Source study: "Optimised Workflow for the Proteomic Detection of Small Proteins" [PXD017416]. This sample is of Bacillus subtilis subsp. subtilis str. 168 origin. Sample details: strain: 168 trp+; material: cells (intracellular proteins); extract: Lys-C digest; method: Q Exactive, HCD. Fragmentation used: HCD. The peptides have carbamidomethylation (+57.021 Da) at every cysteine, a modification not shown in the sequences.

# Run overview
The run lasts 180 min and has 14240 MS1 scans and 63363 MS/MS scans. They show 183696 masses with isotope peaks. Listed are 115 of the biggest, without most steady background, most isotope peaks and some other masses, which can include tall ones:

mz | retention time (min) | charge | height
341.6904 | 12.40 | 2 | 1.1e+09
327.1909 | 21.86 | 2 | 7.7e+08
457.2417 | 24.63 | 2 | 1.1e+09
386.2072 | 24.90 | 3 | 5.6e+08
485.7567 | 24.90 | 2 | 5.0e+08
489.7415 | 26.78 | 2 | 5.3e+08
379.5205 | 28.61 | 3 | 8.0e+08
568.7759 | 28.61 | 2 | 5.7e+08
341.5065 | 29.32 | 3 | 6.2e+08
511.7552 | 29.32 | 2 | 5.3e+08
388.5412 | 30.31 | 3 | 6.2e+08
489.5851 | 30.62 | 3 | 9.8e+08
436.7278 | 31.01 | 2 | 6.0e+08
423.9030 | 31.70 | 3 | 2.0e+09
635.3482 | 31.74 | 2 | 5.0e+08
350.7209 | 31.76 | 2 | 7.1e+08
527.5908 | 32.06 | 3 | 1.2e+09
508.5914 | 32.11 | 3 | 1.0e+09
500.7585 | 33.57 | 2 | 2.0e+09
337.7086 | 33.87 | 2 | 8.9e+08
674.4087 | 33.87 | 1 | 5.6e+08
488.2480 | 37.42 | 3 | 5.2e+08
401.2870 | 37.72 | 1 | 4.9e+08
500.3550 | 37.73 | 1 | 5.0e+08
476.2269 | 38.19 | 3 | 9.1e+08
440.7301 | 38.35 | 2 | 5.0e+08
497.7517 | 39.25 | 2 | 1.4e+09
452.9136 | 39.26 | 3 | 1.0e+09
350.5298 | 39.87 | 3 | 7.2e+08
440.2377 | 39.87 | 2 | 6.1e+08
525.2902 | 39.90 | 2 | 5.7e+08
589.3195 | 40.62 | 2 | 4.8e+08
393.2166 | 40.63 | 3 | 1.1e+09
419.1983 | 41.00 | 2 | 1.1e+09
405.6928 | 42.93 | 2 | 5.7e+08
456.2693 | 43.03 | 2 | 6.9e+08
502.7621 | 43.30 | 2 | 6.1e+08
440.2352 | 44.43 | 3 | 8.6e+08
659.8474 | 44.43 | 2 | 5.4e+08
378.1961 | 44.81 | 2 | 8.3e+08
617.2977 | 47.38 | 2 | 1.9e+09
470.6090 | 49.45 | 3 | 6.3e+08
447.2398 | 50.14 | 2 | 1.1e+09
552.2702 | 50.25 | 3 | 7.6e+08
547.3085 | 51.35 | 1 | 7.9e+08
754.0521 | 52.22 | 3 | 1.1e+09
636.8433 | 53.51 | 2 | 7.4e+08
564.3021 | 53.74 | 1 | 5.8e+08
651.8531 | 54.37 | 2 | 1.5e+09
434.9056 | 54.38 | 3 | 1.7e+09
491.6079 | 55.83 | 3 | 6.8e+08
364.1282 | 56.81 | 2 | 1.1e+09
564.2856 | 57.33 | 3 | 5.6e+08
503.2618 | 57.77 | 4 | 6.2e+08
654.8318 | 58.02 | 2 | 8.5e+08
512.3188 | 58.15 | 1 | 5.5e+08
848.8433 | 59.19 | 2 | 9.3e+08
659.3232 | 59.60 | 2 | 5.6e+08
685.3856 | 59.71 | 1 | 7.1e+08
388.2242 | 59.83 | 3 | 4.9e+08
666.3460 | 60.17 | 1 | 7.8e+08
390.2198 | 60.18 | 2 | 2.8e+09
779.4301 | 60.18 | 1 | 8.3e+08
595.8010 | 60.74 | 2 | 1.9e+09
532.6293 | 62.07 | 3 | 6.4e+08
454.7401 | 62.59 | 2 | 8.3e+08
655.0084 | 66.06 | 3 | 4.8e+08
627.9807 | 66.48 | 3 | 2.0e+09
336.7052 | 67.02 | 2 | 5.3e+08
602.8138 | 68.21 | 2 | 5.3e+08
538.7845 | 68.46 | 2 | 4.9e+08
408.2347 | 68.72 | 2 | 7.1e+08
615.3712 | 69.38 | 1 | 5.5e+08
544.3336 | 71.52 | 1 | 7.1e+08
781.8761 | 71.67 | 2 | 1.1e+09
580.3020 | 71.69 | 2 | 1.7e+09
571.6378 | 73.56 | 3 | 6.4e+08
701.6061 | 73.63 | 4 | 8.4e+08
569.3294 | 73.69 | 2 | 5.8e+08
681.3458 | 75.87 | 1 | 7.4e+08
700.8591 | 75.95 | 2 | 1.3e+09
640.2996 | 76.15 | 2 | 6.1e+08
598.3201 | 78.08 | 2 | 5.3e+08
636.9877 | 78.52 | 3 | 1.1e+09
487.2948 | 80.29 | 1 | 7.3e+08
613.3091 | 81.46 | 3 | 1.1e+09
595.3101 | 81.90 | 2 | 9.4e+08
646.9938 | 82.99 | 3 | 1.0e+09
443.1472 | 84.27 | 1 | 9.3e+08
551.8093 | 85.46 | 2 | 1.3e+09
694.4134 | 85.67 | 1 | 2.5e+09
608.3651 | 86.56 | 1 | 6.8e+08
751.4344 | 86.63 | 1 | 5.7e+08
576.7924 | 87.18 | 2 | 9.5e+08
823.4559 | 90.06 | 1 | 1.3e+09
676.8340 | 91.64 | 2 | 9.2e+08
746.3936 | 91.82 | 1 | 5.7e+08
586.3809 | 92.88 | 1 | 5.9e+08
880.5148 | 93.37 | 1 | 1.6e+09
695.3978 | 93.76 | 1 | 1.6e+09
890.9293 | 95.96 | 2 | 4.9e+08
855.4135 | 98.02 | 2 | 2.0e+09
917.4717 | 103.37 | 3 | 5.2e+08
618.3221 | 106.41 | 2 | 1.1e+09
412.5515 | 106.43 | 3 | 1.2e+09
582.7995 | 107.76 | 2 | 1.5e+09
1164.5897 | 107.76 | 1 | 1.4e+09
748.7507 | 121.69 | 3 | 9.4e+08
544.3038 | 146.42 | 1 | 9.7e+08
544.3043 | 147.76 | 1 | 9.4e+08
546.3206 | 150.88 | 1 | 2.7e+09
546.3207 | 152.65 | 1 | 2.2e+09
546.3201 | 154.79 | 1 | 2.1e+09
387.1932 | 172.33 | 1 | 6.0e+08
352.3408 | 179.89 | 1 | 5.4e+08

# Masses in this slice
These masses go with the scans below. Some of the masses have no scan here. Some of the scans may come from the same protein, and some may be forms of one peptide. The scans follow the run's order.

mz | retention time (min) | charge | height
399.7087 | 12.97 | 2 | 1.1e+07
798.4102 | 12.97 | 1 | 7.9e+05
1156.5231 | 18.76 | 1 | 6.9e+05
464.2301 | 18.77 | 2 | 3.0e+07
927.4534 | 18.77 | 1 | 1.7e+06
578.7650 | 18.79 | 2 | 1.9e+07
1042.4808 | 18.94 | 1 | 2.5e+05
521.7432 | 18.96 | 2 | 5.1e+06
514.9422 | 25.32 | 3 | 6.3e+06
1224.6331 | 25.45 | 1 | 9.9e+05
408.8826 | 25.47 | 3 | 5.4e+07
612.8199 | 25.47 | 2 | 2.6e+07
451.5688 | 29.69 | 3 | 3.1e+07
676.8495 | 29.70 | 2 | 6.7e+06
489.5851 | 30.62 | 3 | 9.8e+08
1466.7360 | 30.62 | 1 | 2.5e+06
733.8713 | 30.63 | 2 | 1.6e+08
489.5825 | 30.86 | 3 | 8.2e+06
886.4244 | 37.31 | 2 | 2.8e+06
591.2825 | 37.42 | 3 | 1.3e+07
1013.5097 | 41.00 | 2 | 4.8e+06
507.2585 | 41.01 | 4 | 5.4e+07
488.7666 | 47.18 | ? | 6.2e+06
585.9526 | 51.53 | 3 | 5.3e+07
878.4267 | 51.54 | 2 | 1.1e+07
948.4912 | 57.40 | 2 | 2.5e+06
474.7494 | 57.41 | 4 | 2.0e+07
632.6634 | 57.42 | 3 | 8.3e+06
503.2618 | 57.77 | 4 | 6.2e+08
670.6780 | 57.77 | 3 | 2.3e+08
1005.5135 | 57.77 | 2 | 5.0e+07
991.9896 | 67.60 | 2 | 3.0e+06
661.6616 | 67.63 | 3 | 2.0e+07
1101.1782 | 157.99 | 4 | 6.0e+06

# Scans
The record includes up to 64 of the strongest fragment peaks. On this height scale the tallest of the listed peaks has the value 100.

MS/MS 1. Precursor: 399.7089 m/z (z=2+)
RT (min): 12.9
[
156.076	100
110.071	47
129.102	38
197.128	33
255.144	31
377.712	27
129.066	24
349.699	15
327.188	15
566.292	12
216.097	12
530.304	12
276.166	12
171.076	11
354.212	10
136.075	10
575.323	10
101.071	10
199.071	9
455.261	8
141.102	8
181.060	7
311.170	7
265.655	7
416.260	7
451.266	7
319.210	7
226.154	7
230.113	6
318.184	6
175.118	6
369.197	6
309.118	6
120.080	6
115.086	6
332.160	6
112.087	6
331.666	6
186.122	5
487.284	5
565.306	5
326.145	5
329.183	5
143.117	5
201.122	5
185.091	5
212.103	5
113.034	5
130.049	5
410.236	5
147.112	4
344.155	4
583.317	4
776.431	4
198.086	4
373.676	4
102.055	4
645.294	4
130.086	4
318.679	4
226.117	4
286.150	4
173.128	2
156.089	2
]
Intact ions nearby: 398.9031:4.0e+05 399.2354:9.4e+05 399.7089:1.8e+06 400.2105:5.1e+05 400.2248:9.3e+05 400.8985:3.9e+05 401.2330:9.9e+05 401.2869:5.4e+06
Peak assignments:
- 156.076: y1 +H
- 255.144: y2 +V
- 354.212: y3 +V
- 455.261: y4 +T
- 583.317: y5 +Q
- 216.097: b2 +TN
- 344.155: b3 +Q
- 565.306: y5-H2O
- 566.292: y5-NH3
- 198.086: b2-H2O
- 199.071: b2-NH3
- 326.145: b3-H2O
- 311.170: internal-QTV-H2O
- 329.183: internal-QTV
- 101.071: immonium Q
- 110.071: immonium H
Peptide call: TNQTVVH
Chance of being right: 98%
Protein: Large ribosomal subunit protein uL30 (rpmD, P19947)

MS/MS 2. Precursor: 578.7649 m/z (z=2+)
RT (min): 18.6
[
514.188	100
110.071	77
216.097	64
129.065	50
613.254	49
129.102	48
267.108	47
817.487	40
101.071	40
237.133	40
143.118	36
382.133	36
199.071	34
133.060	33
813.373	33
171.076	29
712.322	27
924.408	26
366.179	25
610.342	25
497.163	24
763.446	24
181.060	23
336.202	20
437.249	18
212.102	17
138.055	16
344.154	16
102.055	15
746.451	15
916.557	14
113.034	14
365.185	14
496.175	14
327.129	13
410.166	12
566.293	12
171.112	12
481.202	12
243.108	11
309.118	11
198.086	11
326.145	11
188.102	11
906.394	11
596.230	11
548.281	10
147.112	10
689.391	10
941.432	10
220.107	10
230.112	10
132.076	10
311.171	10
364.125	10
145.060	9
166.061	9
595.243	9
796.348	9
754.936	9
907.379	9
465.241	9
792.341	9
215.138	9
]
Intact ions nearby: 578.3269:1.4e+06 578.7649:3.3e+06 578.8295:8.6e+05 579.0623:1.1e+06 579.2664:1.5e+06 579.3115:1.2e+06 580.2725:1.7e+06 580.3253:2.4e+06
Relative to scan 1, this peptide measures about 358.11 Da heavier. Shared peaks include that scan's b2 and b3. Moved by the same mass: scan 1's y1 to 514.188 (y4 here), y2 to 613.254 (y5 here), y3 to 712.322 (y6 here), y4 to 813.373 (y7 here), y5 to 941.432 (y8 here).
Peak assignments:
- 133.060: y1 +N
- 514.188: y4 +HED
- 613.254: y5 +V
- 712.322: y6 +V
- 813.373: y7 +T
- 941.432: y8 +Q
- 216.097: b2 +TN
- 344.154: b3 +Q
- 496.175: y4-H2O
- 497.163: y4-NH3
- 595.243: y5-H2O
- 596.230: y5-NH3
- 796.348: y7-NH3
- 924.408: y8-NH3
- 198.086: b2-H2O
- 199.071: b2-NH3
- 326.145: b3-H2O
- 327.129: b3-NH3
- 188.102: a2
- 212.102: internal-QT-H2O
- 230.112: internal-QT
- 237.133: internal-VH
- 243.108: internal-NQ
- 267.108: internal-HE
- 336.202: internal-VVH
- 364.125: internal-HED-H2O
- 366.179: internal-VHE
- 382.133: internal-HED
- 437.249: internal-TVVH
- 465.241: internal-VVHE
- 481.202: internal-VHED
- 101.071: immonium Q
- 102.055: immonium E
- 110.071: immonium H
Peptide call: TNQTVVHEDN
Chance of being right: 99%
Protein: Large ribosomal subunit protein uL30 (rpmD, P19947)

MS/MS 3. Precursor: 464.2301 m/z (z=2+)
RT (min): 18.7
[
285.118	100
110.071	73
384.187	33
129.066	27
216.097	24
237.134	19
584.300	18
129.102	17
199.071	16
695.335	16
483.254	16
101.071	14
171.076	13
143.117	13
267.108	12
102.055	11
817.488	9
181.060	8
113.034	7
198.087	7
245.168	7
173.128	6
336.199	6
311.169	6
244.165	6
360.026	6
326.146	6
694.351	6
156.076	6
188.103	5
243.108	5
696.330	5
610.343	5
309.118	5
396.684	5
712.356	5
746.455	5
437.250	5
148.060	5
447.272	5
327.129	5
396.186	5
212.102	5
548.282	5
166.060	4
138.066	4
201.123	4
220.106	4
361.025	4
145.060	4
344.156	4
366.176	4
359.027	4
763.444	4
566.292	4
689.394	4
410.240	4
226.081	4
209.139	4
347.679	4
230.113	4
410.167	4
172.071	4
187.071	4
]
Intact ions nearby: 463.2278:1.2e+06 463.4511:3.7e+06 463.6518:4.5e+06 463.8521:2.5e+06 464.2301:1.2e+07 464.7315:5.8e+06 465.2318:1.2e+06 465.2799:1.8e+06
Against scan 1, the neutral mass is about 129.04 Da heavier. Recurring here: that scan's b2 and b3. Shifted by that mass: that scan's y1 to 285.118 (y2 here), y2 to 384.187 (y3 here), y3 to 483.254 (y4 here), y4 to 584.300 (y5 here), y5 to 712.356 (y6 here).
Peak assignments:
- 148.060: y1 +E
- 285.118: y2 +H
- 384.187: y3 +V
- 483.254: y4 +V
- 584.300: y5 +T
- 712.356: y6 +Q
- 216.097: b2 +TN
- 344.156: b3 +Q
- 267.108: y2-H2O
- 366.176: y3-H2O
- 566.292: y5-H2O
- 694.351: y6-H2O
- 695.335: y6-NH3
- 347.679: y6-H2O(2+)
- 198.087: b2-H2O
- 199.071: b2-NH3
- 326.146: b3-H2O
- 327.129: b3-NH3
- 188.103: a2
- 173.128: internal-TV-CO
- 201.123: internal-TV
- 209.139: internal-VH-CO
- 212.102: internal-QT-H2O
- 230.113: internal-QT
- 237.134: internal-VH
- 243.108: internal-NQ
- 336.199: internal-VVH
- 437.250: internal-TVVH
- 101.071: immonium Q
- 102.055: immonium E
- 110.071: immonium H
Peptide call: TNQTVVHE
Chance of being right: 99%
Protein: Large ribosomal subunit protein uL30 (rpmD, P19947)

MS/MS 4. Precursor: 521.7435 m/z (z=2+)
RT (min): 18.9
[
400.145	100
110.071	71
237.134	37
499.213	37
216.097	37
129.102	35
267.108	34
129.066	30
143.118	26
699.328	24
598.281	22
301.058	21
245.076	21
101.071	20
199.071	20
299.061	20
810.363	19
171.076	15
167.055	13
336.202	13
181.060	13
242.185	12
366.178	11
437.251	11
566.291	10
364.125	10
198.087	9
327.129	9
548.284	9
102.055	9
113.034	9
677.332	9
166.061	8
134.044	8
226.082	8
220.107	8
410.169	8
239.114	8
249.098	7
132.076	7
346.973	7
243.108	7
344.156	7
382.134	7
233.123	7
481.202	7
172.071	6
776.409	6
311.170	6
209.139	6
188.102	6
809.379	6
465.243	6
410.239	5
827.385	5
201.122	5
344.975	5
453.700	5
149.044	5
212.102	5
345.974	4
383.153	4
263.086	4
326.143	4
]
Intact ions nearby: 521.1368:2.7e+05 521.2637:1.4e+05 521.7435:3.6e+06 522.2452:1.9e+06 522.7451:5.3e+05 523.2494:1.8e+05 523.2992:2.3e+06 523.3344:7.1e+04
Against scan 2, the neutral mass is about 114.04 Da lighter. The peaks in common include scan 2's b2 and b3. Shifted by that mass: scan 2's y4 to 400.145 (y3 here), y5 to 499.213 (y4 here), y6 to 598.281 (y5 here), y7 to 699.328 (y6 here), y8 to 827.385 (y7 here).
Peak assignments:
- 134.044: y1 +D
- 263.086: y2 +E
- 400.145: y3 +H
- 499.213: y4 +V
- 598.281: y5 +V
- 699.328: y6 +T
- 827.385: y7 +Q
- 216.097: b2 +TN
- 344.156: b3 +Q
- 245.076: y2-H2O
- 382.134: y3-H2O
- 481.202: y4-H2O
- 809.379: y7-H2O
- 810.363: y7-NH3
- 198.087: b2-H2O
- 199.071: b2-NH3
- 326.143: b3-H2O
- 327.129: b3-NH3
- 188.102: a2
- 201.122: internal-TV
- 209.139: internal-VH-CO
- 237.134: internal-VH
- 239.114: internal-HE-CO
- 243.108: internal-NQ
- 249.098: internal-HE-H2O
- 267.108: internal-HE
- 336.202: internal-VVH
- 366.178: internal-VHE
- 437.251: internal-TVVH
- 465.243: internal-VVHE
- 101.071: immonium Q
- 102.055: immonium E
- 110.071: immonium H
Peptide call: TNQTVVHED
Chance of being right: 99%
Protein: Large ribosomal subunit protein uL30 (rpmD, P19947)

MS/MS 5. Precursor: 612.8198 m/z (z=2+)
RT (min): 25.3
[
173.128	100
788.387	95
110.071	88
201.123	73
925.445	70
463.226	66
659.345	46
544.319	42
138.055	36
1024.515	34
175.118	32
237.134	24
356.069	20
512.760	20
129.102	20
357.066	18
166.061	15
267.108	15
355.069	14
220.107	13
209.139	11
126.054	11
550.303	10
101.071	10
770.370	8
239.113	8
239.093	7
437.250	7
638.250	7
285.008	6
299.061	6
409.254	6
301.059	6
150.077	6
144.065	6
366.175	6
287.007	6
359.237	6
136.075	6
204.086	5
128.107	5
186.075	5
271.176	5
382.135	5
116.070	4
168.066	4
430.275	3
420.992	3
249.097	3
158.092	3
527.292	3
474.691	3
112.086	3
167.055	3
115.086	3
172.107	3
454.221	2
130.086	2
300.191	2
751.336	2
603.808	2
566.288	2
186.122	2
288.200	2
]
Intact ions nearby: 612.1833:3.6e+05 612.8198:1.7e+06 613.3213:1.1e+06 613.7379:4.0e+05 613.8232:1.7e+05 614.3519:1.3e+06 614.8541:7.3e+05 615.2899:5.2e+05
Peak assignments:
- 175.118: y1 +R
- 288.200: y2 +I
- 359.237: y3 +A
- 430.275: y4 +A
- 544.319: y5 +N
- 659.345: y6 +D
- 788.387: y7 +E
- 925.445: y8 +H
- 463.226: y8(2+)
- 1024.515: y9 +V
- 512.760: y9(2+)
- 201.123: b2 +TV
- 300.191: b3 +V
- 437.250: b4 +H
- 566.288: b5 +E
- 158.092: y1-NH3
- 271.176: y2-NH3
- 527.292: y5-NH3
- 770.370: y7-H2O
- 454.221: y8-H2O(2+)
- 173.128: a2
- 409.254: a4
- 603.808: precursor-H2O(2+)
- 209.139: internal-VH-CO
- 237.134: internal-VH
- 239.113: internal-HE-CO
- 249.097: internal-HE-H2O
- 267.108: internal-HE
- 366.175: internal-VHE
- 382.135: internal-HED
- 110.071: immonium H
- 112.086: immonium R-NH3
Peptide call: TVVHEDNAAIR
Chance of being right: 99%
Protein: Large ribosomal subunit protein uL30 (rpmD, P19947)

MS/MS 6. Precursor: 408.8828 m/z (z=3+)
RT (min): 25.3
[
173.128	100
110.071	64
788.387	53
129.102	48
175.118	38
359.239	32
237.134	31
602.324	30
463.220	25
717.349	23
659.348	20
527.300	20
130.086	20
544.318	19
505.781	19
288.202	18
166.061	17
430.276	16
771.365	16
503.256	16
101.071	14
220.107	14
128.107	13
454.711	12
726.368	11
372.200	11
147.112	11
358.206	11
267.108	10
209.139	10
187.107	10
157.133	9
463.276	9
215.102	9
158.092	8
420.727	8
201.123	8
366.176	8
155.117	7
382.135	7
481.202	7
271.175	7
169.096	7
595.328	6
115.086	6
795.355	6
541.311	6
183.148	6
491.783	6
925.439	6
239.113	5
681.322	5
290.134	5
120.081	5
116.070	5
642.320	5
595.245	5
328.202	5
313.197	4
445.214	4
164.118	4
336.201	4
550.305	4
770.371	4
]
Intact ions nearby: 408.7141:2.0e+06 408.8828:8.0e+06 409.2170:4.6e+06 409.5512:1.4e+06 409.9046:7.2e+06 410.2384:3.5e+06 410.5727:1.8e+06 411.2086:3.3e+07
The same neutral mass as scan 5, at another charge and at about the same time. The peaks in common include scan 5's y1, y2, y3, y4, y5, y6, y7 and y8.
Peak assignments:
- 175.118: y1 +R
- 288.202: y2 +I
- 359.239: y3 +A
- 430.276: y4 +A
- 544.318: y5 +N
- 659.348: y6 +D
- 788.387: y7 +E
- 925.439: y8 +H
- 201.123: b2 +TV
- 681.322: b6
- 795.355: b7 +N
- 158.092: y1-NH3
- 271.175: y2-NH3
- 642.320: y6-NH3
- 770.371: y7-H2O
- 771.365: y7-NH3
- 454.711: y8-NH3(2+)
- 173.128: a2
- 209.139: internal-VH-CO
- 237.134: internal-VH
- 239.113: internal-HE-CO
- 267.108: internal-HE
- 336.201: internal-VVH
- 366.176: internal-VHE
- 382.135: internal-HED
- 481.202: internal-VHED
- 110.071: immonium H
Peptide call: TVVHEDNAAIR
Chance of being right: 99%
Protein: Large ribosomal subunit protein uL30 (rpmD, P19947)

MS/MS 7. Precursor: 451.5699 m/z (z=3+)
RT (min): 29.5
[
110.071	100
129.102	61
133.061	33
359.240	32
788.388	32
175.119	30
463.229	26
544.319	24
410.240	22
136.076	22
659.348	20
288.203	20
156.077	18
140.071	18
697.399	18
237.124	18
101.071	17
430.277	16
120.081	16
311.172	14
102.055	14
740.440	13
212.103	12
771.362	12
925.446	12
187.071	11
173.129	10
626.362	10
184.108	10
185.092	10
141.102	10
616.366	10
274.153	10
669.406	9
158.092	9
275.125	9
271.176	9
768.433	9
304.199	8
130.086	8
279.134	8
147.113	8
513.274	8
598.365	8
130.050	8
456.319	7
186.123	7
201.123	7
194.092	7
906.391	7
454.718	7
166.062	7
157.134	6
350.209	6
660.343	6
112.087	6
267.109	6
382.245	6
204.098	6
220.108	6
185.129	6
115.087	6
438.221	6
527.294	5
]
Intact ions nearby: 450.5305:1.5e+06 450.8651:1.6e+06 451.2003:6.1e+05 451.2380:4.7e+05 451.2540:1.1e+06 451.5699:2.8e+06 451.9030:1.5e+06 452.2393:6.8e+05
Against scan 6, this peptide measures about 128.06 Da heavier. The peaks in common include that scan's y1, y2, y3, y4, y5, y6, y7 and y8.
Peak assignments:
- 175.119: y1 +R
- 288.203: y2 +I
- 359.240: y3 +A
- 430.277: y4 +A
- 544.319: y5 +N
- 659.348: y6 +D
- 788.388: y7 +E
- 925.446: y8 +H
- 463.229: y8(2+)
- 158.092: y1-NH3
- 271.176: y2-NH3
- 527.294: y5-NH3
- 771.362: y7-NH3
- 454.718: y8-NH3(2+)
- 212.103: b2-H2O
- 311.172: b3-H2O
- 410.240: b4-H2O
- 274.153: b5-H2O(2+)
- 906.391: b8-NH3
- 101.071: a1
- 157.134: internal-AI-CO
- 173.129: internal-TV-CO
- 185.129: internal-AI
- 201.123: internal-TV
- 267.109: internal-HE
- 102.055: immonium E
- 110.071: immonium H
- 112.087: immonium R-NH3
Peptide call: QTVVHEDNAAIR
Chance of being right: 99%
Protein: Large ribosomal subunit protein uL30 (rpmD, P19947)

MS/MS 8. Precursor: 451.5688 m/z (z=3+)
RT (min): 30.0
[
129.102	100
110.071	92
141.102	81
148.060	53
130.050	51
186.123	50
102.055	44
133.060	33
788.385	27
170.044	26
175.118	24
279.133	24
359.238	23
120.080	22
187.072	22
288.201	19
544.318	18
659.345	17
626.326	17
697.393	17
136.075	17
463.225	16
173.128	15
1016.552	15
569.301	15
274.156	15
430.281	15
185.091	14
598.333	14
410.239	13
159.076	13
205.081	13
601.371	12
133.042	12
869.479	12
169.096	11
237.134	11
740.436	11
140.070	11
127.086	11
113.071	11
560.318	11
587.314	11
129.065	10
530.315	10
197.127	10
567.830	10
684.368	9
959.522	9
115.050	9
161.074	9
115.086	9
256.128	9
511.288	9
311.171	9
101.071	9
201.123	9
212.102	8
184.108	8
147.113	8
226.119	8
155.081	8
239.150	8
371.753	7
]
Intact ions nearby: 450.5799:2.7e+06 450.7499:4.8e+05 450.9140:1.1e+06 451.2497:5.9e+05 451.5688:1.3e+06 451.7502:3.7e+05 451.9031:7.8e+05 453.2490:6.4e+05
Same precursor as scan 7. Shared peaks include that scan's y1, y2, y3, y4, y5, y6, y7 and y8(2+).
Peak assignments:
- 175.118: y1 +R
- 288.201: y2 +I
- 359.238: y3 +A
- 430.281: y4 +A
- 544.318: y5 +N
- 659.345: y6 +D
- 788.385: y7 +E
- 463.225: y8(2+) +H
- 212.102: b2-H2O
- 311.171: b3-H2O
- 410.239: b4-H2O
- 101.071: a1
- 102.055: immonium E
- 110.071: immonium H
Peptide call: QTVVHEDNAAIR
Chance of being right: 99%
Protein: Large ribosomal subunit protein uL30 (rpmD, P19947)

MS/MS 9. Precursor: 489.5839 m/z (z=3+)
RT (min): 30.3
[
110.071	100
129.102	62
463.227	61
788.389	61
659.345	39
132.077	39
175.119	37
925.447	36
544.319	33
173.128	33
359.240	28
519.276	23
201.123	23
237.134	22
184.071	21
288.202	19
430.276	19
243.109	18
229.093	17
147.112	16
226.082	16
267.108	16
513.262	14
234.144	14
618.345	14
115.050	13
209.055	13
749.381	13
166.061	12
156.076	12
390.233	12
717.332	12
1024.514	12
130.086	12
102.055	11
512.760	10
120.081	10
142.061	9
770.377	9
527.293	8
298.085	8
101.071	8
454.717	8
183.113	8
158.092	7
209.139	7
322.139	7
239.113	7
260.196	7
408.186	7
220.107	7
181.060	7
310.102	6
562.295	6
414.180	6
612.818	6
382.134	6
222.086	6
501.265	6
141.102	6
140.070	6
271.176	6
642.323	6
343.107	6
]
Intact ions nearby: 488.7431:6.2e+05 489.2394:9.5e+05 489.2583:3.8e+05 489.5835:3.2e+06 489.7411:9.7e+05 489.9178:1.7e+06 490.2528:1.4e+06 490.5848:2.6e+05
Against scan 7, this peptide measures about 114.04 Da heavier. Shared peaks include that scan's y2, y3, y4, y5, y6, y7, y8 and y8(2+).
Peak assignments:
- 175.119: y1 +R
- 288.202: y2 +I
- 359.240: y3 +A
- 430.276: y4 +A
- 544.319: y5 +N
- 659.345: y6 +D
- 788.389: y7 +E
- 925.447: y8 +H
- 463.227: y8(2+)
- 1024.514: y9 +V
- 512.760: y9(2+)
- 562.295: y10(2+) +V
- 612.818: y11(2+) +T
- 243.109: b2 +NQ
- 158.092: y1-NH3
- 271.176: y2-NH3
- 527.293: y5-NH3
- 642.323: y6-NH3
- 770.377: y7-H2O
- 454.717: y8-NH3(2+)
- 226.082: b2-NH3
- 173.128: internal-TV-CO
- 183.113: internal-TV-H2O
- 201.123: internal-TV
- 209.139: internal-VH-CO
- 237.134: internal-VH
- 239.113: internal-HE-CO
- 267.108: internal-HE
- 382.134: internal-HED
- 101.071: immonium Q
- 102.055: immonium E
- 110.071: immonium H
Peptide call: NQTVVHEDNAAIR
Chance of being right: 99%
Protein: Large ribosomal subunit protein uL30 (rpmD, P19947)

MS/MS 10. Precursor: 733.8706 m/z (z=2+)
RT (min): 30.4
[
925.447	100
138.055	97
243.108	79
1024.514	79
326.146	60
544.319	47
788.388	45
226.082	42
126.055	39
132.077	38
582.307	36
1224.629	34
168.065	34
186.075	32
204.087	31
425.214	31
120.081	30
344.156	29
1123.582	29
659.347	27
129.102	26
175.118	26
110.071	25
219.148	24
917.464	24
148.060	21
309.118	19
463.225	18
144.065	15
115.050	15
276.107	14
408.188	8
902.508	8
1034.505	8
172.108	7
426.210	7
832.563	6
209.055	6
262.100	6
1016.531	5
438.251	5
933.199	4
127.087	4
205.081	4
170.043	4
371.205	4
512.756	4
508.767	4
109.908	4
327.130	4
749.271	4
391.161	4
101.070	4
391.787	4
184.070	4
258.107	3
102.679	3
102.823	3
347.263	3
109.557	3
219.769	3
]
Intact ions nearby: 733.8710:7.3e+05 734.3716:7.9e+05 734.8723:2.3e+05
The same neutral mass as scan 9, at another charge and at about the same time. Shared peaks include scan 9's y1, y5, y6, y7, y8, y8(2+), y9 and y9(2+).
Peak assignments:
- 175.118: y1 +R
- 544.319: y5
- 659.347: y6 +D
- 788.388: y7 +E
- 925.447: y8 +H
- 463.225: y8(2+)
- 1024.514: y9 +V
- 512.756: y9(2+)
- 1123.582: y10 +V
- 1224.629: y11 +T
- 243.108: b2 +NQ
- 344.156: b3 +T
- 226.082: b2-NH3
- 326.146: b3-H2O
- 327.130: b3-NH3
- 425.214: b4-H2O
- 101.070: immonium Q
- 110.071: immonium H
Peptide call: NQTVVHEDNAAIR
Chance of being right: 99%
Protein: Large ribosomal subunit protein uL30 (rpmD, P19947)

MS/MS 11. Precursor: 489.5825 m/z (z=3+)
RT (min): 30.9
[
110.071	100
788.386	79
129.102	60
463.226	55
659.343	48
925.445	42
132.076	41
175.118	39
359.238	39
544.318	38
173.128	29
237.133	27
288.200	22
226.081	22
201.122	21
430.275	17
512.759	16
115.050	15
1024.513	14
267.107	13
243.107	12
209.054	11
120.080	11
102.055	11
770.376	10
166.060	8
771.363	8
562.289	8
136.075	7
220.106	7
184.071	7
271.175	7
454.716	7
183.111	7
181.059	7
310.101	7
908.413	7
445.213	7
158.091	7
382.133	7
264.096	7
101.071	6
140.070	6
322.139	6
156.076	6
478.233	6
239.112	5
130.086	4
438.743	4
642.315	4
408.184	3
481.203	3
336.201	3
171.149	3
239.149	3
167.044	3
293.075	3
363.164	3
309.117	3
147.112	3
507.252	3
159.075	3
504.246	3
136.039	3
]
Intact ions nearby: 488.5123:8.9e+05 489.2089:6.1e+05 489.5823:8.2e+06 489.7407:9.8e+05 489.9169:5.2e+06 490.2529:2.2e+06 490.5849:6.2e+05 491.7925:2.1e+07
Same neutral mass as scan 10, at another charge and at about the same time. The peaks in common include that scan's y1, y5, y6, y7, y8, y8(2+), y9 and y9(2+).
Peak assignments:
- 175.118: y1 +R
- 288.200: y2 +I
- 359.238: y3 +A
- 430.275: y4 +A
- 544.318: y5 +N
- 659.343: y6 +D
- 788.386: y7 +E
- 925.445: y8 +H
- 463.226: y8(2+)
- 1024.513: y9 +V
- 512.759: y9(2+)
- 562.289: y10(2+) +V
- 243.107: b2 +NQ
- 158.091: y1-NH3
- 271.175: y2-NH3
- 642.315: y6-NH3
- 770.376: y7-H2O
- 771.363: y7-NH3
- 908.413: y8-NH3
- 454.716: y8-NH3(2+)
- 504.246: y9-NH3(2+)
- 226.081: b2-NH3
- 173.128: internal-TV-CO
- 183.111: internal-TV-H2O
- 201.122: internal-TV
- 237.133: internal-VH
- 239.112: internal-HE-CO
- 267.107: internal-HE
- 336.201: internal-VVH
- 382.133: internal-HED
- 481.203: internal-VHED
- 101.071: immonium Q
- 102.055: immonium E
- 110.071: immonium H
Peptide call: NQTVVHEDNAAIR
Chance of being right: 99%
Protein: Large ribosomal subunit protein uL30 (rpmD, P19947)

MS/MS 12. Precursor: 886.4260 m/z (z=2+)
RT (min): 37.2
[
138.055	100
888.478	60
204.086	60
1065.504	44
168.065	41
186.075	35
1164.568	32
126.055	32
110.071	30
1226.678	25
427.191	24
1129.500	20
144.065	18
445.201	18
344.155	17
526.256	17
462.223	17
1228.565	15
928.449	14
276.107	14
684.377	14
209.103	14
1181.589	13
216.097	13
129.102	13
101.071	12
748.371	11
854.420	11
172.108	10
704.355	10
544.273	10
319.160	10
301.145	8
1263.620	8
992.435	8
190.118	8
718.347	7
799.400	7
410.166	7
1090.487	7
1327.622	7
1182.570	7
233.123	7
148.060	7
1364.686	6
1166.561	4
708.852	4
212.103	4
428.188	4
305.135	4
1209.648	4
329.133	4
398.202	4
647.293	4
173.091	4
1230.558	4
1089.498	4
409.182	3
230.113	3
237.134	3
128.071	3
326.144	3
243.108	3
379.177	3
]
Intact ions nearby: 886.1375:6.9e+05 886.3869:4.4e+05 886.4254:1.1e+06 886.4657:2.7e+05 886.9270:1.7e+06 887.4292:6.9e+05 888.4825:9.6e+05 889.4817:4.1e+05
Against scan 2, this peptide measures about 615.32 Da heavier. Recurring here: that scan's b2 and b3. Shifted by that mass: that scan's y1 to 748.371 (y7 here), y4 to 1129.500 (y10 here), y5 to 1228.565 (y11 here), y6 to 1327.622 (y12 here).
Peak assignments:
- 379.177: y3 +RGM[Oxidation]
- 748.371: y7
- 992.435: y9 +ED
- 1129.500: y10 +H
- 1228.565: y11 +V
- 1327.622: y12 +V
- 216.097: b2 +TN
- 344.155: b3 +Q
- 445.201: b4 +T
- 544.273: b5 +V
- 684.377: y7-CH4SO
- 799.400: y8-CH4SO
- 928.449: y9-CH4SO
- 1065.504: y10-CH4SO
- 1164.568: y11-CH4SO
- 1364.686: y13-CH4SO
- 326.144: b3-H2O
- 427.191: b4-H2O
- 526.256: b5-H2O
- 854.420: precursor-CH4SO(2+)
- 101.071: immonium Q
- 110.071: immonium H
Peptide call: TNQTVVHEDNAAIRGM[Oxidation]
Chance of being right: 99%
Protein: Large ribosomal subunit protein uL30 (rpmD, P19947)

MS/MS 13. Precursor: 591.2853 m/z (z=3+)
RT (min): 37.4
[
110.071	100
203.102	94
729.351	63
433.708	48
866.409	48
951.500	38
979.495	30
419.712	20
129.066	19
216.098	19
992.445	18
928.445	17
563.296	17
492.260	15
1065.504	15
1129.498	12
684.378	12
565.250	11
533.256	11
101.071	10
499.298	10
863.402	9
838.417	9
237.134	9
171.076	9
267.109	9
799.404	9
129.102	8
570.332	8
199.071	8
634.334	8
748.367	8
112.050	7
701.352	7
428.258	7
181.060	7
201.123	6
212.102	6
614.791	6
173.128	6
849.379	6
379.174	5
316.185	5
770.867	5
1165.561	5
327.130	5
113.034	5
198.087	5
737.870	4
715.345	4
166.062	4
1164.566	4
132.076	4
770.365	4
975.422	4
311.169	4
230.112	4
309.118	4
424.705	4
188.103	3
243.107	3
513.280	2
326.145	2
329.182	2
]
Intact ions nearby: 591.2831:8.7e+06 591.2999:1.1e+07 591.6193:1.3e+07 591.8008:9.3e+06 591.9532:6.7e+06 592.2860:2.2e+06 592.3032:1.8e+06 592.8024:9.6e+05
Same neutral mass as scan 12, in a different charge state and at about the same time. The peaks in common include that scan's b2, y3, y7, y9 and y10.
Peak assignments:
- 379.174: y3 +RGM[Oxidation]
- 492.260: y4 +I
- 563.296: y5 +A
- 634.334: y6 +A
- 748.367: y7 +N
- 863.402: y8 +D
- 992.445: y9 +E
- 1129.498: y10 +H
- 565.250: y10(2+)
- 614.791: y11(2+) +V
- 216.098: b2 +TN
- 428.258: y4-CH4SO
- 499.298: y5-CH4SO
- 570.332: y6-CH4SO
- 684.378: y7-CH4SO
- 799.404: y8-CH4SO
- 928.445: y9-CH4SO
- 975.422: y9-NH3
- 1065.504: y10-CH4SO
- 533.256: y10-CH4SO(2+)
- 1164.566: y11-CH4SO
- 770.365: y14-NH3(2+)
- 198.087: b2-H2O
- 199.071: b2-NH3
- 326.145: b3-H2O
- 327.130: b3-NH3
- 188.103: a2
- 311.169: internal-QTV-H2O
- 329.182: internal-QTV
- 101.071: immonium Q
- 110.071: immonium H
- 770.867: y14-NH3(2+) iso1
- 1165.561: y11-CH4SO iso1
Peptide call: TNQTVVHEDNAAIRGM[Oxidation]
Chance of being right: 99%
Protein: Large ribosomal subunit protein uL30 (rpmD, P19947)

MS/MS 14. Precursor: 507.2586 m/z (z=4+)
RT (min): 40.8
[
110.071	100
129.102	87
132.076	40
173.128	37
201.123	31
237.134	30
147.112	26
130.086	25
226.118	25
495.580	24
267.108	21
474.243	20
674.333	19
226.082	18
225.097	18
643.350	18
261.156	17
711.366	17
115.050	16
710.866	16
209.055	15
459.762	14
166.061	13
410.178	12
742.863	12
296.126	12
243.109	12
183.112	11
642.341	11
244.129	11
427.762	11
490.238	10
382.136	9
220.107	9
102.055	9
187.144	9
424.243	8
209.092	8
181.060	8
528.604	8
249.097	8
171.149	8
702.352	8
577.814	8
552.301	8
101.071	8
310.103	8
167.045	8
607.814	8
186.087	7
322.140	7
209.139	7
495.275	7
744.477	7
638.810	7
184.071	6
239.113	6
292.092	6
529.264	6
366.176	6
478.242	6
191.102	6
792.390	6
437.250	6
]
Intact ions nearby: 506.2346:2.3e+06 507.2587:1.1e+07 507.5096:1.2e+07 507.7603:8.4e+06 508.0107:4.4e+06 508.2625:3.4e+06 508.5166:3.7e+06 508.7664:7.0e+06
Compared with scan 9, the neutral mass is about 559.28 Da heavier. Recurring here: scan 9's b2. Shifted by that mass, divided by the ion's charge: scan 9's y8(2+) to 742.863 (y13(2+) here), y9(2+) to 792.390 (y14(2+) here).
Peak assignments:
- 147.112: y1 +K
- 261.156: y2 +N
- 424.243: y7(2+)
- 459.762: y8(2+) +A
- 495.275: y9(2+) +A
- 552.301: y10(2+) +N
- 674.333: y12(2+) +ED
- 742.863: y13(2+) +H
- 495.580: y13(3+)
- 792.390: y14(2+) +V
- 528.604: y14(3+)
- 243.109: b2 +NQ
- 129.102: y1-H2O
- 130.086: y1-NH3
- 244.129: y2-NH3
- 427.762: y8-CH4SO(2+)
- 642.341: y12-CH4SO(2+)
- 710.866: y13-CH4SO(2+)
- 225.097: b2-H2O
- 226.082: b2-NH3
- 366.176: internal-VHE
- 382.136: internal-HED
- 437.250: internal-TVVH
- 101.071: immonium Q
- 102.055: immonium E
- 110.071: immonium H
- 711.366: y13-CH4SO(2+) iso1
Peptide call: NQTVVHEDNAAIRGM[Oxidation]INK
Chance of being right: 99%
Protein: Large ribosomal subunit protein uL30 (rpmD, P19947)

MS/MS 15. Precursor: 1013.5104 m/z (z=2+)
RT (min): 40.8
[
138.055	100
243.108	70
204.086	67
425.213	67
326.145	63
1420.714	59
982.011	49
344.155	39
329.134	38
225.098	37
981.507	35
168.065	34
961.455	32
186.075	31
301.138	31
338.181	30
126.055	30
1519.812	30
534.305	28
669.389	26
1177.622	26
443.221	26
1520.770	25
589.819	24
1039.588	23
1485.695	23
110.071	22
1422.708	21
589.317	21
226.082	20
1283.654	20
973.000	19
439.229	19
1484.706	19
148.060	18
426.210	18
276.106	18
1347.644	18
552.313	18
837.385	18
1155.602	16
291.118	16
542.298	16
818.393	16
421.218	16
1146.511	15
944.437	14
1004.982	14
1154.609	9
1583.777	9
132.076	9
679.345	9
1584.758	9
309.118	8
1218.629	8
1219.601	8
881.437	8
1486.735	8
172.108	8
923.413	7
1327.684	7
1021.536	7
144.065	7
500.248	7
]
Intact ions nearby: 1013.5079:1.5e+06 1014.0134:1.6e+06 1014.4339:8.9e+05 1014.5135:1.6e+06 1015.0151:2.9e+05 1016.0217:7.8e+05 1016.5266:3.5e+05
Relative to scan 9, this peptide measures about 559.28 Da heavier. Recurring here: scan 9's b2. Moved by the same mass: that scan's y6 to 1218.629 (y11 here), y7 to 1347.644 (y12 here), y8 to 1484.706 (y13 here), y9 to 1583.777 (y14 here).
Peak assignments:
- 552.313: y10(2+)
- 1218.629: y11 +D
- 1347.644: y12 +E
- 1484.706: y13 +H
- 1583.777: y14 +V
- 243.108: b2 +NQ
- 344.155: b3 +T
- 443.221: b4 +V
- 542.298: b5 +V
- 679.345: b6 +H
- 923.413: b8 +ED
- 1039.588: y10-CH4SO
- 1283.654: y12-CH4SO
- 1420.714: y13-CH4SO
- 225.098: b2-H2O
- 226.082: b2-NH3
- 326.145: b3-H2O
- 425.213: b4-H2O
- 818.393: b15-NH3(2+)
- 981.507: precursor-CH4SO(2+)
- 1004.982: precursor-NH3(2+)
- 110.071: immonium H
- 982.011: precursor-CH4SO(2+) iso1
Peptide call: NQTVVHEDNAAIRGM[Oxidation]INK
Chance of being right: 90%
Protein: Large ribosomal subunit protein uL30 (rpmD, P19947)

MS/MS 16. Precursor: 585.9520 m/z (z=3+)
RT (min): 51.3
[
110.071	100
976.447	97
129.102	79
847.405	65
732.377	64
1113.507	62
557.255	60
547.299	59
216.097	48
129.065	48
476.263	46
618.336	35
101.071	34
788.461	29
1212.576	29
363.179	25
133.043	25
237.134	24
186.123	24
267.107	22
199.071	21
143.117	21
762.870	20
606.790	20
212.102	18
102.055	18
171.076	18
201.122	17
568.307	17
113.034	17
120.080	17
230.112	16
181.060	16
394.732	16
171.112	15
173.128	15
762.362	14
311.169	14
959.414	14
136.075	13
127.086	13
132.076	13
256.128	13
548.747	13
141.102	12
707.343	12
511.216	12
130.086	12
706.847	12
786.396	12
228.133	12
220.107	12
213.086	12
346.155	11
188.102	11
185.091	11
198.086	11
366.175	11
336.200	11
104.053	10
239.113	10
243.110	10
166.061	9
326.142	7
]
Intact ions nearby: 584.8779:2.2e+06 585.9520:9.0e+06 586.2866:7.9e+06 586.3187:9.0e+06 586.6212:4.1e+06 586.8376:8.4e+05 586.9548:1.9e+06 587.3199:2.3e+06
Against scan 13, this peptide measures about 16.00 Da lighter. The peaks in common include that scan's b2. Shifted by that mass: that scan's y3 to 363.179, y4 to 476.263, y5 to 547.299, y6 to 618.336, y7 to 732.377.
Peak assignments:
- 363.179: y3 +RGM
- 476.263: y4 +I
- 547.299: y5 +A
- 618.336: y6 +A
- 732.377: y7 +N
- 847.405: y8 +D
- 976.447: y9 +E
- 1113.507: y10 +H
- 557.255: y10(2+)
- 1212.576: y11 +V
- 606.790: y11(2+)
- 706.847: y13(2+) +TV
- 216.097: b2 +TN
- 346.155: y3-NH3
- 959.414: y9-NH3
- 548.747: y10-NH3(2+)
- 762.362: y14-NH3(2+)
- 198.086: b2-H2O
- 199.071: b2-NH3
- 326.142: b3-H2O
- 188.102: a2
- 173.128: internal-TV-CO
- 201.122: internal-TV
- 212.102: internal-QT-H2O
- 230.112: internal-QT
- 237.134: internal-VH
- 239.113: internal-HE-CO
- 243.110: internal-NQ
- 267.107: internal-HE
- 336.200: internal-VVH
- 366.175: internal-VHE
- 101.071: immonium Q
- 102.055: immonium E
- 104.053: immonium M
- 110.071: immonium H
- 707.343: y13(2+) iso1
- 762.870: y14-NH3(2+) iso1
Peptide call: TNQTVVHEDNAAIRGM
Chance of being right: 99%
Protein: Large ribosomal subunit protein uL30 (rpmD, P19947)

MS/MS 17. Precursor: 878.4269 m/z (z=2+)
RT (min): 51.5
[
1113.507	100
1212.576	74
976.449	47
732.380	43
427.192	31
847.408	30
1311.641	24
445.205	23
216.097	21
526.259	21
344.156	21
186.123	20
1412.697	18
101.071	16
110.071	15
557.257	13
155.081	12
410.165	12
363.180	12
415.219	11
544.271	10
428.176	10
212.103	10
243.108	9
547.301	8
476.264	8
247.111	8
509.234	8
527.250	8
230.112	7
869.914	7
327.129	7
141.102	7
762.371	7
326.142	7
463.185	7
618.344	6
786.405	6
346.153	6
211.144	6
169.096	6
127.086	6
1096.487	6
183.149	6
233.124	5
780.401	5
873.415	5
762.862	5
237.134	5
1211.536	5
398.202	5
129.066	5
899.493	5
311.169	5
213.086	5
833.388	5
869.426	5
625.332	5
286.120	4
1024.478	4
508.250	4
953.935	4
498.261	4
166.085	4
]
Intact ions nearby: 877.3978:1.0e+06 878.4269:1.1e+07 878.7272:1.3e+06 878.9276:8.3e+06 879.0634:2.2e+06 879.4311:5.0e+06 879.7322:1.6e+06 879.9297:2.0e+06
Same neutral mass as scan 16, in a different charge state and at about the same time. Shared peaks include that scan's y5, y6, y7, y8, y9, y10, y10(2+) and y11.
Peak assignments:
- 363.180: y3 +RGM
- 476.264: y4 +I
- 547.301: y5 +A
- 618.344: y6 +A
- 732.380: y7 +N
- 847.408: y8 +D
- 976.449: y9 +E
- 1113.507: y10 +H
- 557.257: y10(2+)
- 1212.576: y11 +V
- 1311.641: y12 +V
- 1412.697: y13 +T
- 216.097: b2 +TN
- 344.156: b3 +Q
- 445.205: b4 +T
- 544.271: b5 +V
- 780.401: b7 +VH
- 346.153: y3-NH3
- 1096.487: y10-NH3
- 762.371: y14-NH3(2+)
- 326.142: b3-H2O
- 327.129: b3-NH3
- 427.192: b4-H2O
- 428.176: b4-NH3
- 526.259: b5-H2O
- 527.250: b5-NH3
- 625.332: b6-H2O
- 869.426: precursor-H2O(2+)
- 869.914: precursor-NH3(2+)
- 212.103: internal-QT-H2O
- 230.112: internal-QT
- 237.134: internal-VH
- 243.108: internal-NQ
- 101.071: immonium Q
- 110.071: immonium H
Peptide call: TNQTVVHEDNAAIRGM
Chance of being right: 99%
Protein: Large ribosomal subunit protein uL30 (rpmD, P19947)

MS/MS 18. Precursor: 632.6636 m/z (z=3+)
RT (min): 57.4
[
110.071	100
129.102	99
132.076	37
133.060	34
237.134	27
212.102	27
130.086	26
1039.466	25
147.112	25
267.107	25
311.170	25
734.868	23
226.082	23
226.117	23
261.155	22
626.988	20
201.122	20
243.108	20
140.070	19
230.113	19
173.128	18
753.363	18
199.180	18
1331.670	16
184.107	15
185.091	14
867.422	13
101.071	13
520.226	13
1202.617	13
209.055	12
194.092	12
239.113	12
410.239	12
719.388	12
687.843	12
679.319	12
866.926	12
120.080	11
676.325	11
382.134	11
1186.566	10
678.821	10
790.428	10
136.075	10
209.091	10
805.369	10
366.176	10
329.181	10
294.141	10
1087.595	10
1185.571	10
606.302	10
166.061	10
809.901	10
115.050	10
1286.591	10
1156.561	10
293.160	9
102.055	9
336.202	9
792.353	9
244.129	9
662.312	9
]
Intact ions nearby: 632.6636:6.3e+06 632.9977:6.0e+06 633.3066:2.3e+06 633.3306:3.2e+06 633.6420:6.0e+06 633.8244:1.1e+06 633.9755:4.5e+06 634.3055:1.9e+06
Relative to scan 7, this peptide measures about 543.28 Da heavier. Moved by the same mass, divided by the ion's charge: that scan's y5 to 1087.595 (y10 here), y6 to 1202.617 (y11 here), y7 to 1331.670 (y12 here), y8(2+) to 734.868 (y13(2+) here).
Peak assignments:
- 147.112: y1 +K
- 261.155: y2 +N
- 1087.595: y10
- 1202.617: y11 +D
- 1331.670: y12 +E
- 734.868: y13(2+) +H
- 230.113: b2 +QT
- 329.181: b3 +V
- 129.102: y1-H2O
- 130.086: y1-NH3
- 244.129: y2-NH3
- 212.102: b2-H2O
- 311.170: b3-H2O
- 410.239: b4-H2O
- 792.353: b7-NH3
- 687.843: b13-NH3(2+)
- 753.363: b14-NH3(2+)
- 809.901: b15-NH3(2+)
- 866.926: b16-NH3(2+)
- 101.071: a1
- 626.988: precursor-NH3(3+)
- 336.202: internal-VVH
- 366.176: internal-VHE
- 382.134: internal-HED
- 102.055: immonium E
- 110.071: immonium H
- 867.422: b16-NH3(2+) iso1
Peptide call: QTVVHEDNAAIRGMINK
Chance of being right: 99%
Protein: Large ribosomal subunit protein uL30 (rpmD, P19947)

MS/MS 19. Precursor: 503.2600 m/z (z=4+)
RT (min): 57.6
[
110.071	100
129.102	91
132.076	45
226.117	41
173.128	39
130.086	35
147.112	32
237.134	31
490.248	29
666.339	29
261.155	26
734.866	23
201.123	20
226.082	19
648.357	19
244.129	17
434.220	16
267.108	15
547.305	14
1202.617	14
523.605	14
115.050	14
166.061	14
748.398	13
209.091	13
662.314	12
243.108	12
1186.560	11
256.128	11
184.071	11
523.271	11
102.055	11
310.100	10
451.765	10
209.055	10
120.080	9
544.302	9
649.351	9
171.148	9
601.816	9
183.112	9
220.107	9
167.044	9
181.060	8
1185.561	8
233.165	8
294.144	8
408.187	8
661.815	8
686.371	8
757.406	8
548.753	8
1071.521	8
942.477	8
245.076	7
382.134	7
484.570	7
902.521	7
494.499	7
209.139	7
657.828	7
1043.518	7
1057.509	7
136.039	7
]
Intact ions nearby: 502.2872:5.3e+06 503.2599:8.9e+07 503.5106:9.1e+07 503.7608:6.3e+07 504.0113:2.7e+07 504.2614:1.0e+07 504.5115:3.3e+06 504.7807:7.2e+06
Relative to scan 14, this peptide measures about 15.99 Da lighter. Shared peaks include scan 14's b2, y1 and y2. Moved by the same mass, divided by the ion's charge: that scan's y8(2+) to 451.765, y10(2+) to 544.302, y12(2+) to 666.339, y13(2+) to 734.866, y13(3+) to 490.248.
Peak assignments:
- 147.112: y1 +K
- 261.155: y2 +N
- 902.521: y8
- 451.765: y8(2+)
- 544.302: y10(2+) +NA
- 1202.617: y11 +D
- 601.816: y11(2+)
- 666.339: y12(2+) +E
- 734.866: y13(2+) +H
- 490.248: y13(3+)
- 523.271: y14(3+) +V
- 243.108: b2 +NQ
- 129.102: y1-H2O
- 130.086: y1-NH3
- 244.129: y2-NH3
- 657.828: y12-NH3(2+)
- 226.082: b2-NH3
- 382.134: internal-HED
- 102.055: immonium E
- 110.071: immonium H
- 523.605: y14(3+) iso1
Peptide call: NQTVVHEDNAAIRGMINK
Chance of being right: 99%
Protein: Large ribosomal subunit protein uL30 (rpmD, P19947)

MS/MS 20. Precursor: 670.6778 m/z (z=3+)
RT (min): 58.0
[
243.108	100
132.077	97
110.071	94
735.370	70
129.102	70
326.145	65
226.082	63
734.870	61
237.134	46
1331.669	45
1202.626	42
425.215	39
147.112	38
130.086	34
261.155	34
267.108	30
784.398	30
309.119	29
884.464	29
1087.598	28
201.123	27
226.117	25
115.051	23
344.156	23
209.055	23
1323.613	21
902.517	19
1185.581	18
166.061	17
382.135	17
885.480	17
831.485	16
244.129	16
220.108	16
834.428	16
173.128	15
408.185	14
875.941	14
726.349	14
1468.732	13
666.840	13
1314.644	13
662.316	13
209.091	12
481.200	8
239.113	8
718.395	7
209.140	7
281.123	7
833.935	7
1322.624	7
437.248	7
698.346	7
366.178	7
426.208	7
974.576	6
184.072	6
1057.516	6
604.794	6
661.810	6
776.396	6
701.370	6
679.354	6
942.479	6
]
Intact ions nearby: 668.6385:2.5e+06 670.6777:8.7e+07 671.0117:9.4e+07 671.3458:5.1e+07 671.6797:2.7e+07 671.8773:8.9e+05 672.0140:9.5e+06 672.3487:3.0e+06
The same neutral mass as scan 19, in a different charge state and at about the same time. Shared peaks include that scan's b2, y1, y2, y8, y11 and y13(2+).
Peak assignments:
- 147.112: y1 +K
- 261.155: y2 +N
- 718.395: y6
- 831.485: y7 +I
- 902.517: y8 +A
- 1087.598: y10 +NA
- 1202.626: y11 +D
- 1331.669: y12 +E
- 1468.732: y13 +H
- 734.870: y13(2+)
- 784.398: y14(2+) +V
- 833.935: y15(2+) +V
- 884.464: y16(2+) +T
- 243.108: b2 +NQ
- 344.156: b3 +T
- 679.354: b6 +VVH
- 129.102: y1-H2O
- 130.086: y1-NH3
- 244.129: y2-NH3
- 701.370: y6-NH3
- 1314.644: y12-NH3
- 726.349: y13-NH3(2+)
- 875.941: y16-NH3(2+)
- 226.082: b2-NH3
- 326.145: b3-H2O
- 425.215: b4-H2O
- 662.316: b6-NH3
- 173.128: internal-TV-CO
- 201.123: internal-TV
- 209.140: internal-VH-CO
- 237.134: internal-VH
- 239.113: internal-HE-CO
- 267.108: internal-HE
- 366.178: internal-VHE
- 382.135: internal-HED
- 437.248: internal-TVVH
- 481.200: internal-VHED
- 110.071: immonium H
- 735.370: y13(2+) iso1
Peptide call: NQTVVHEDNAAIRGMINK
Chance of being right: 99%
Protein: Large ribosomal subunit protein uL30 (rpmD, P19947)

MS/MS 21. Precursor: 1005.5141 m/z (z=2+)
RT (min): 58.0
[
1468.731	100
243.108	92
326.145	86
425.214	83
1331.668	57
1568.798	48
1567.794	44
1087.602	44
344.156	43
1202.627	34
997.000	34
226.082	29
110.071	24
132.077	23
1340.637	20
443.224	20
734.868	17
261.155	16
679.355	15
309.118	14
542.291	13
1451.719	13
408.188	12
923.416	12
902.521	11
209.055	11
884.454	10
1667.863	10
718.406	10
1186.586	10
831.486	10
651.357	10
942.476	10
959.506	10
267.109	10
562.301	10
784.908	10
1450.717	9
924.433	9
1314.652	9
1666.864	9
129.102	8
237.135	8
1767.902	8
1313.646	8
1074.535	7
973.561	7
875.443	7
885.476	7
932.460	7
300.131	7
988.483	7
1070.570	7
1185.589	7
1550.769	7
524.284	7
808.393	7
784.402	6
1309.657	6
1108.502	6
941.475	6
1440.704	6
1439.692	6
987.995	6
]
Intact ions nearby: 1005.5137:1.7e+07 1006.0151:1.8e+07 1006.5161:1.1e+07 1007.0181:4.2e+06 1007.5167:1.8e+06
Same neutral mass as scan 20, in a different charge state and at about the same time. Shared peaks include scan 20's y8, y10, y11, y12, y13, y13(2+), y14(2+) and y16(2+).
Peak assignments:
- 261.155: y2 +NK
- 562.301: y5 +GMI
- 718.406: y6 +R
- 831.486: y7 +I
- 902.521: y8 +A
- 973.561: y9 +A
- 1087.602: y10 +N
- 1202.627: y11 +D
- 1331.668: y12 +E
- 1468.731: y13 +H
- 734.868: y13(2+)
- 1567.794: y14 +V
- 784.402: y14(2+)
- 1666.864: y15 +V
- 1767.902: y16 +T
- 884.454: y16(2+)
- 243.108: b2 +NQ
- 344.156: b3 +T
- 443.224: b4 +V
- 542.291: b5 +V
- 679.355: b6 +H
- 808.393: b7 +E
- 923.416: b8 +D
- 1108.502: b10 +NA
- 875.443: b16(2+)
- 932.460: b17(2+) +N
- 129.102: y1-H2O
- 1070.570: y10-NH3
- 1314.652: y12-NH3
- 1450.717: y13-H2O
- 1550.769: y14-NH3
- 226.082: b2-NH3
- 326.145: b3-H2O
- 425.214: b4-H2O
- 524.284: b5-H2O
- 651.357: a6
- 997.000: precursor-NH3(2+)
- 237.135: internal-VH
- 267.109: internal-HE
- 110.071: immonium H
- 784.908: y14(2+) iso1
- 1451.719: y13-H2O iso1
- 1568.798: y14 iso1
- 1667.863: y15 iso1
Peptide call: NQTVVHEDNAAIRGMINK
Chance of being right: 99%
Protein: Large ribosomal subunit protein uL30 (rpmD, P19947)

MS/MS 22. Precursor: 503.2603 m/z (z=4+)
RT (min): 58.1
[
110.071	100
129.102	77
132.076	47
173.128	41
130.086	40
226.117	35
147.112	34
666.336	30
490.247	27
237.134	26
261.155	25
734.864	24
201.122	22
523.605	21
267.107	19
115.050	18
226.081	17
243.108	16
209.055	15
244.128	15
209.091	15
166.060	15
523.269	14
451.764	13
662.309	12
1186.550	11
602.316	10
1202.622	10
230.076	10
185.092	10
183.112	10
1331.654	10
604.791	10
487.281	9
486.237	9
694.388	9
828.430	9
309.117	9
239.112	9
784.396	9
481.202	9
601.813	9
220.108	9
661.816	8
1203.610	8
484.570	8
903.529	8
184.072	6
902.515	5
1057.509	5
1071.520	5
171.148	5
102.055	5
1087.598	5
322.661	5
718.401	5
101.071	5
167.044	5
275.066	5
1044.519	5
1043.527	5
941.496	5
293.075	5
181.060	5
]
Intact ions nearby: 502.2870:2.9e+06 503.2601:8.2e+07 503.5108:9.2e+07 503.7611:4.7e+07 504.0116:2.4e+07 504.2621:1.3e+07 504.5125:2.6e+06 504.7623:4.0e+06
Same neutral mass as scan 20, at another charge and at about the same time. Shared peaks include that scan's y2, y6, y8, y10, y11, y12, y13(2+) and y14(2+).
Peak assignments:
- 147.112: y1 +K
- 261.155: y2 +N
- 718.401: y6
- 902.515: y8 +AI
- 451.764: y8(2+)
- 487.281: y9(2+) +A
- 1087.598: y10 +N
- 1202.622: y11 +D
- 601.813: y11(2+)
- 1331.654: y12 +E
- 666.336: y12(2+)
- 734.864: y13(2+) +H
- 490.247: y13(3+)
- 784.396: y14(2+) +V
- 523.269: y14(3+)
- 243.108: b2 +NQ
- 129.102: y1-H2O
- 130.086: y1-NH3
- 244.128: y2-NH3
- 226.081: b2-NH3
- 173.128: internal-TV-CO
- 183.112: internal-TV-H2O
- 201.122: internal-TV
- 230.076: internal-DN
- 237.134: internal-VH
- 239.112: internal-HE-CO
- 267.107: internal-HE
- 481.202: internal-VHED
- 101.071: immonium Q
- 102.055: immonium E
- 110.071: immonium H
- 523.605: y14(3+) iso1
- 602.316: y11(2+) iso1
Peptide call: NQTVVHEDNAAIRGMINK
Chance of being right: 99%
Protein: Large ribosomal subunit protein uL30 (rpmD, P19947)

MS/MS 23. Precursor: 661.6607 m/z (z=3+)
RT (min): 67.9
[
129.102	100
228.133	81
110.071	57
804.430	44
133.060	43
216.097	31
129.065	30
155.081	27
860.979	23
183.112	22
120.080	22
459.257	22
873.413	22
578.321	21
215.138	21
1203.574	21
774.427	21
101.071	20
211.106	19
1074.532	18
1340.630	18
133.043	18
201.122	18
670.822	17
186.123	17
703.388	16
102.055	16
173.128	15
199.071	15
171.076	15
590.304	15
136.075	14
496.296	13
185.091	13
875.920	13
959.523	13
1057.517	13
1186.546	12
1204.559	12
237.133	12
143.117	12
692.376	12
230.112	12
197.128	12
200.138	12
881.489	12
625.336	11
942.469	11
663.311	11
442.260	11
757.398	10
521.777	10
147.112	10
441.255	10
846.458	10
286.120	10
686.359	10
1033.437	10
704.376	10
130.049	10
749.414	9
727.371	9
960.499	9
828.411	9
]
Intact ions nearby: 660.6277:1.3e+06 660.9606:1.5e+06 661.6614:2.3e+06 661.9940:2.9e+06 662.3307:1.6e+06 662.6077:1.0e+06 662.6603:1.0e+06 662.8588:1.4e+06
Against scan 17, this peptide measures about 227.12 Da heavier. The peaks in common include scan 17's b2. Moved by the same mass: scan 17's y3 to 590.304 (y5 here), y4 to 703.388 (y6 here), y5 to 774.427 (y7 here), y8 to 1074.532 (y10 here), y9 to 1203.574 (y11 here).
Peak assignments:
- 133.060: y1 +N
- 590.304: y5
- 703.388: y6 +I
- 774.427: y7 +A
- 1074.532: y10 +DNA
- 1203.574: y11 +E
- 1340.630: y12 +H
- 670.822: y12(2+)
- 216.097: b2 +TN
- 228.133: y2-H2O
- 686.359: y6-NH3
- 757.398: y7-NH3
- 942.469: y9-NH3
- 1186.546: y11-NH3
- 875.920: y16-NH3(2+)
- 199.071: b2-NH3
- 101.071: immonium Q
- 102.055: immonium E
- 110.071: immonium H
Peptide call: TNQTVVHEDNAAIRGMIN
Chance of being right: 99%
Protein: Large ribosomal subunit protein uL30 (rpmD, P19947)

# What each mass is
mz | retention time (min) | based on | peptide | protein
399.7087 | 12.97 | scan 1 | TNQTVVH | rpmD
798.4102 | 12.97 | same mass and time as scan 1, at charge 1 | TNQTVVH | rpmD
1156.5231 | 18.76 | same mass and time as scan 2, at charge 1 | TNQTVVHEDN | rpmD
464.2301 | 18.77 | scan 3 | TNQTVVHE | rpmD
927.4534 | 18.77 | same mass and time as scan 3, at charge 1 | TNQTVVHE | rpmD
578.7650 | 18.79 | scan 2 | TNQTVVHEDN | rpmD
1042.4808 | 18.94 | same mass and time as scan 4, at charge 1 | TNQTVVHED | rpmD
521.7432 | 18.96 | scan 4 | TNQTVVHED | rpmD
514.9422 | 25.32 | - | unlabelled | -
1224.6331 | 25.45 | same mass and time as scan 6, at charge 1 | TVVHEDNAAIR | rpmD
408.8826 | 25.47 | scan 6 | TVVHEDNAAIR | rpmD
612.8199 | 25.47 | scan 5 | TVVHEDNAAIR | rpmD
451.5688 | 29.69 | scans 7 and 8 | QTVVHEDNAAIR | rpmD
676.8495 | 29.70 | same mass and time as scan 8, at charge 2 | QTVVHEDNAAIR | rpmD
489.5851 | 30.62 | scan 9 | NQTVVHEDNAAIR | rpmD
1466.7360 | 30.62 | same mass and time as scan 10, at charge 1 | NQTVVHEDNAAIR | rpmD
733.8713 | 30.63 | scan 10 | NQTVVHEDNAAIR | rpmD
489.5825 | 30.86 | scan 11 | NQTVVHEDNAAIR | rpmD
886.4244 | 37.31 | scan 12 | TNQTVVHEDNAAIRGM[Oxidation] | rpmD
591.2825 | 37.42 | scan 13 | TNQTVVHEDNAAIRGM[Oxidation] | rpmD
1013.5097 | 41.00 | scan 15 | NQTVVHEDNAAIRGM[Oxidation]INK | rpmD
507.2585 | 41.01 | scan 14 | NQTVVHEDNAAIRGM[Oxidation]INK | rpmD
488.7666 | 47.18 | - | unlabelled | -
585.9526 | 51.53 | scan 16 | TNQTVVHEDNAAIRGM | rpmD
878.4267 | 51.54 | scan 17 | TNQTVVHEDNAAIRGM | rpmD
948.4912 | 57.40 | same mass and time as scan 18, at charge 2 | QTVVHEDNAAIRGMINK | rpmD
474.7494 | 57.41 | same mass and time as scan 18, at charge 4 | QTVVHEDNAAIRGMINK | rpmD
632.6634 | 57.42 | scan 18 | QTVVHEDNAAIRGMINK | rpmD
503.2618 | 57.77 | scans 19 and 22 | NQTVVHEDNAAIRGMINK | rpmD
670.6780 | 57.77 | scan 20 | NQTVVHEDNAAIRGMINK | rpmD
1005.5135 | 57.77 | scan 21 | NQTVVHEDNAAIRGMINK | rpmD
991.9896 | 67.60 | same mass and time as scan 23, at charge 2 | TNQTVVHEDNAAIRGMIN | rpmD
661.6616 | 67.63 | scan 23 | TNQTVVHEDNAAIRGMIN | rpmD
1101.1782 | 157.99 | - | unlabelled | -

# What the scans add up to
- Scans 1, 2, 3, 4, 5, 6, 7, 8, 9, 10, 11, 12, 13, 14, 15, 16, 17, 18, 19, 20, 21, 22 and 23: 11 peptides of Large ribosomal subunit protein uL30 (rpmD, P19947). These scans cover residues 31-49 of its 59 residues.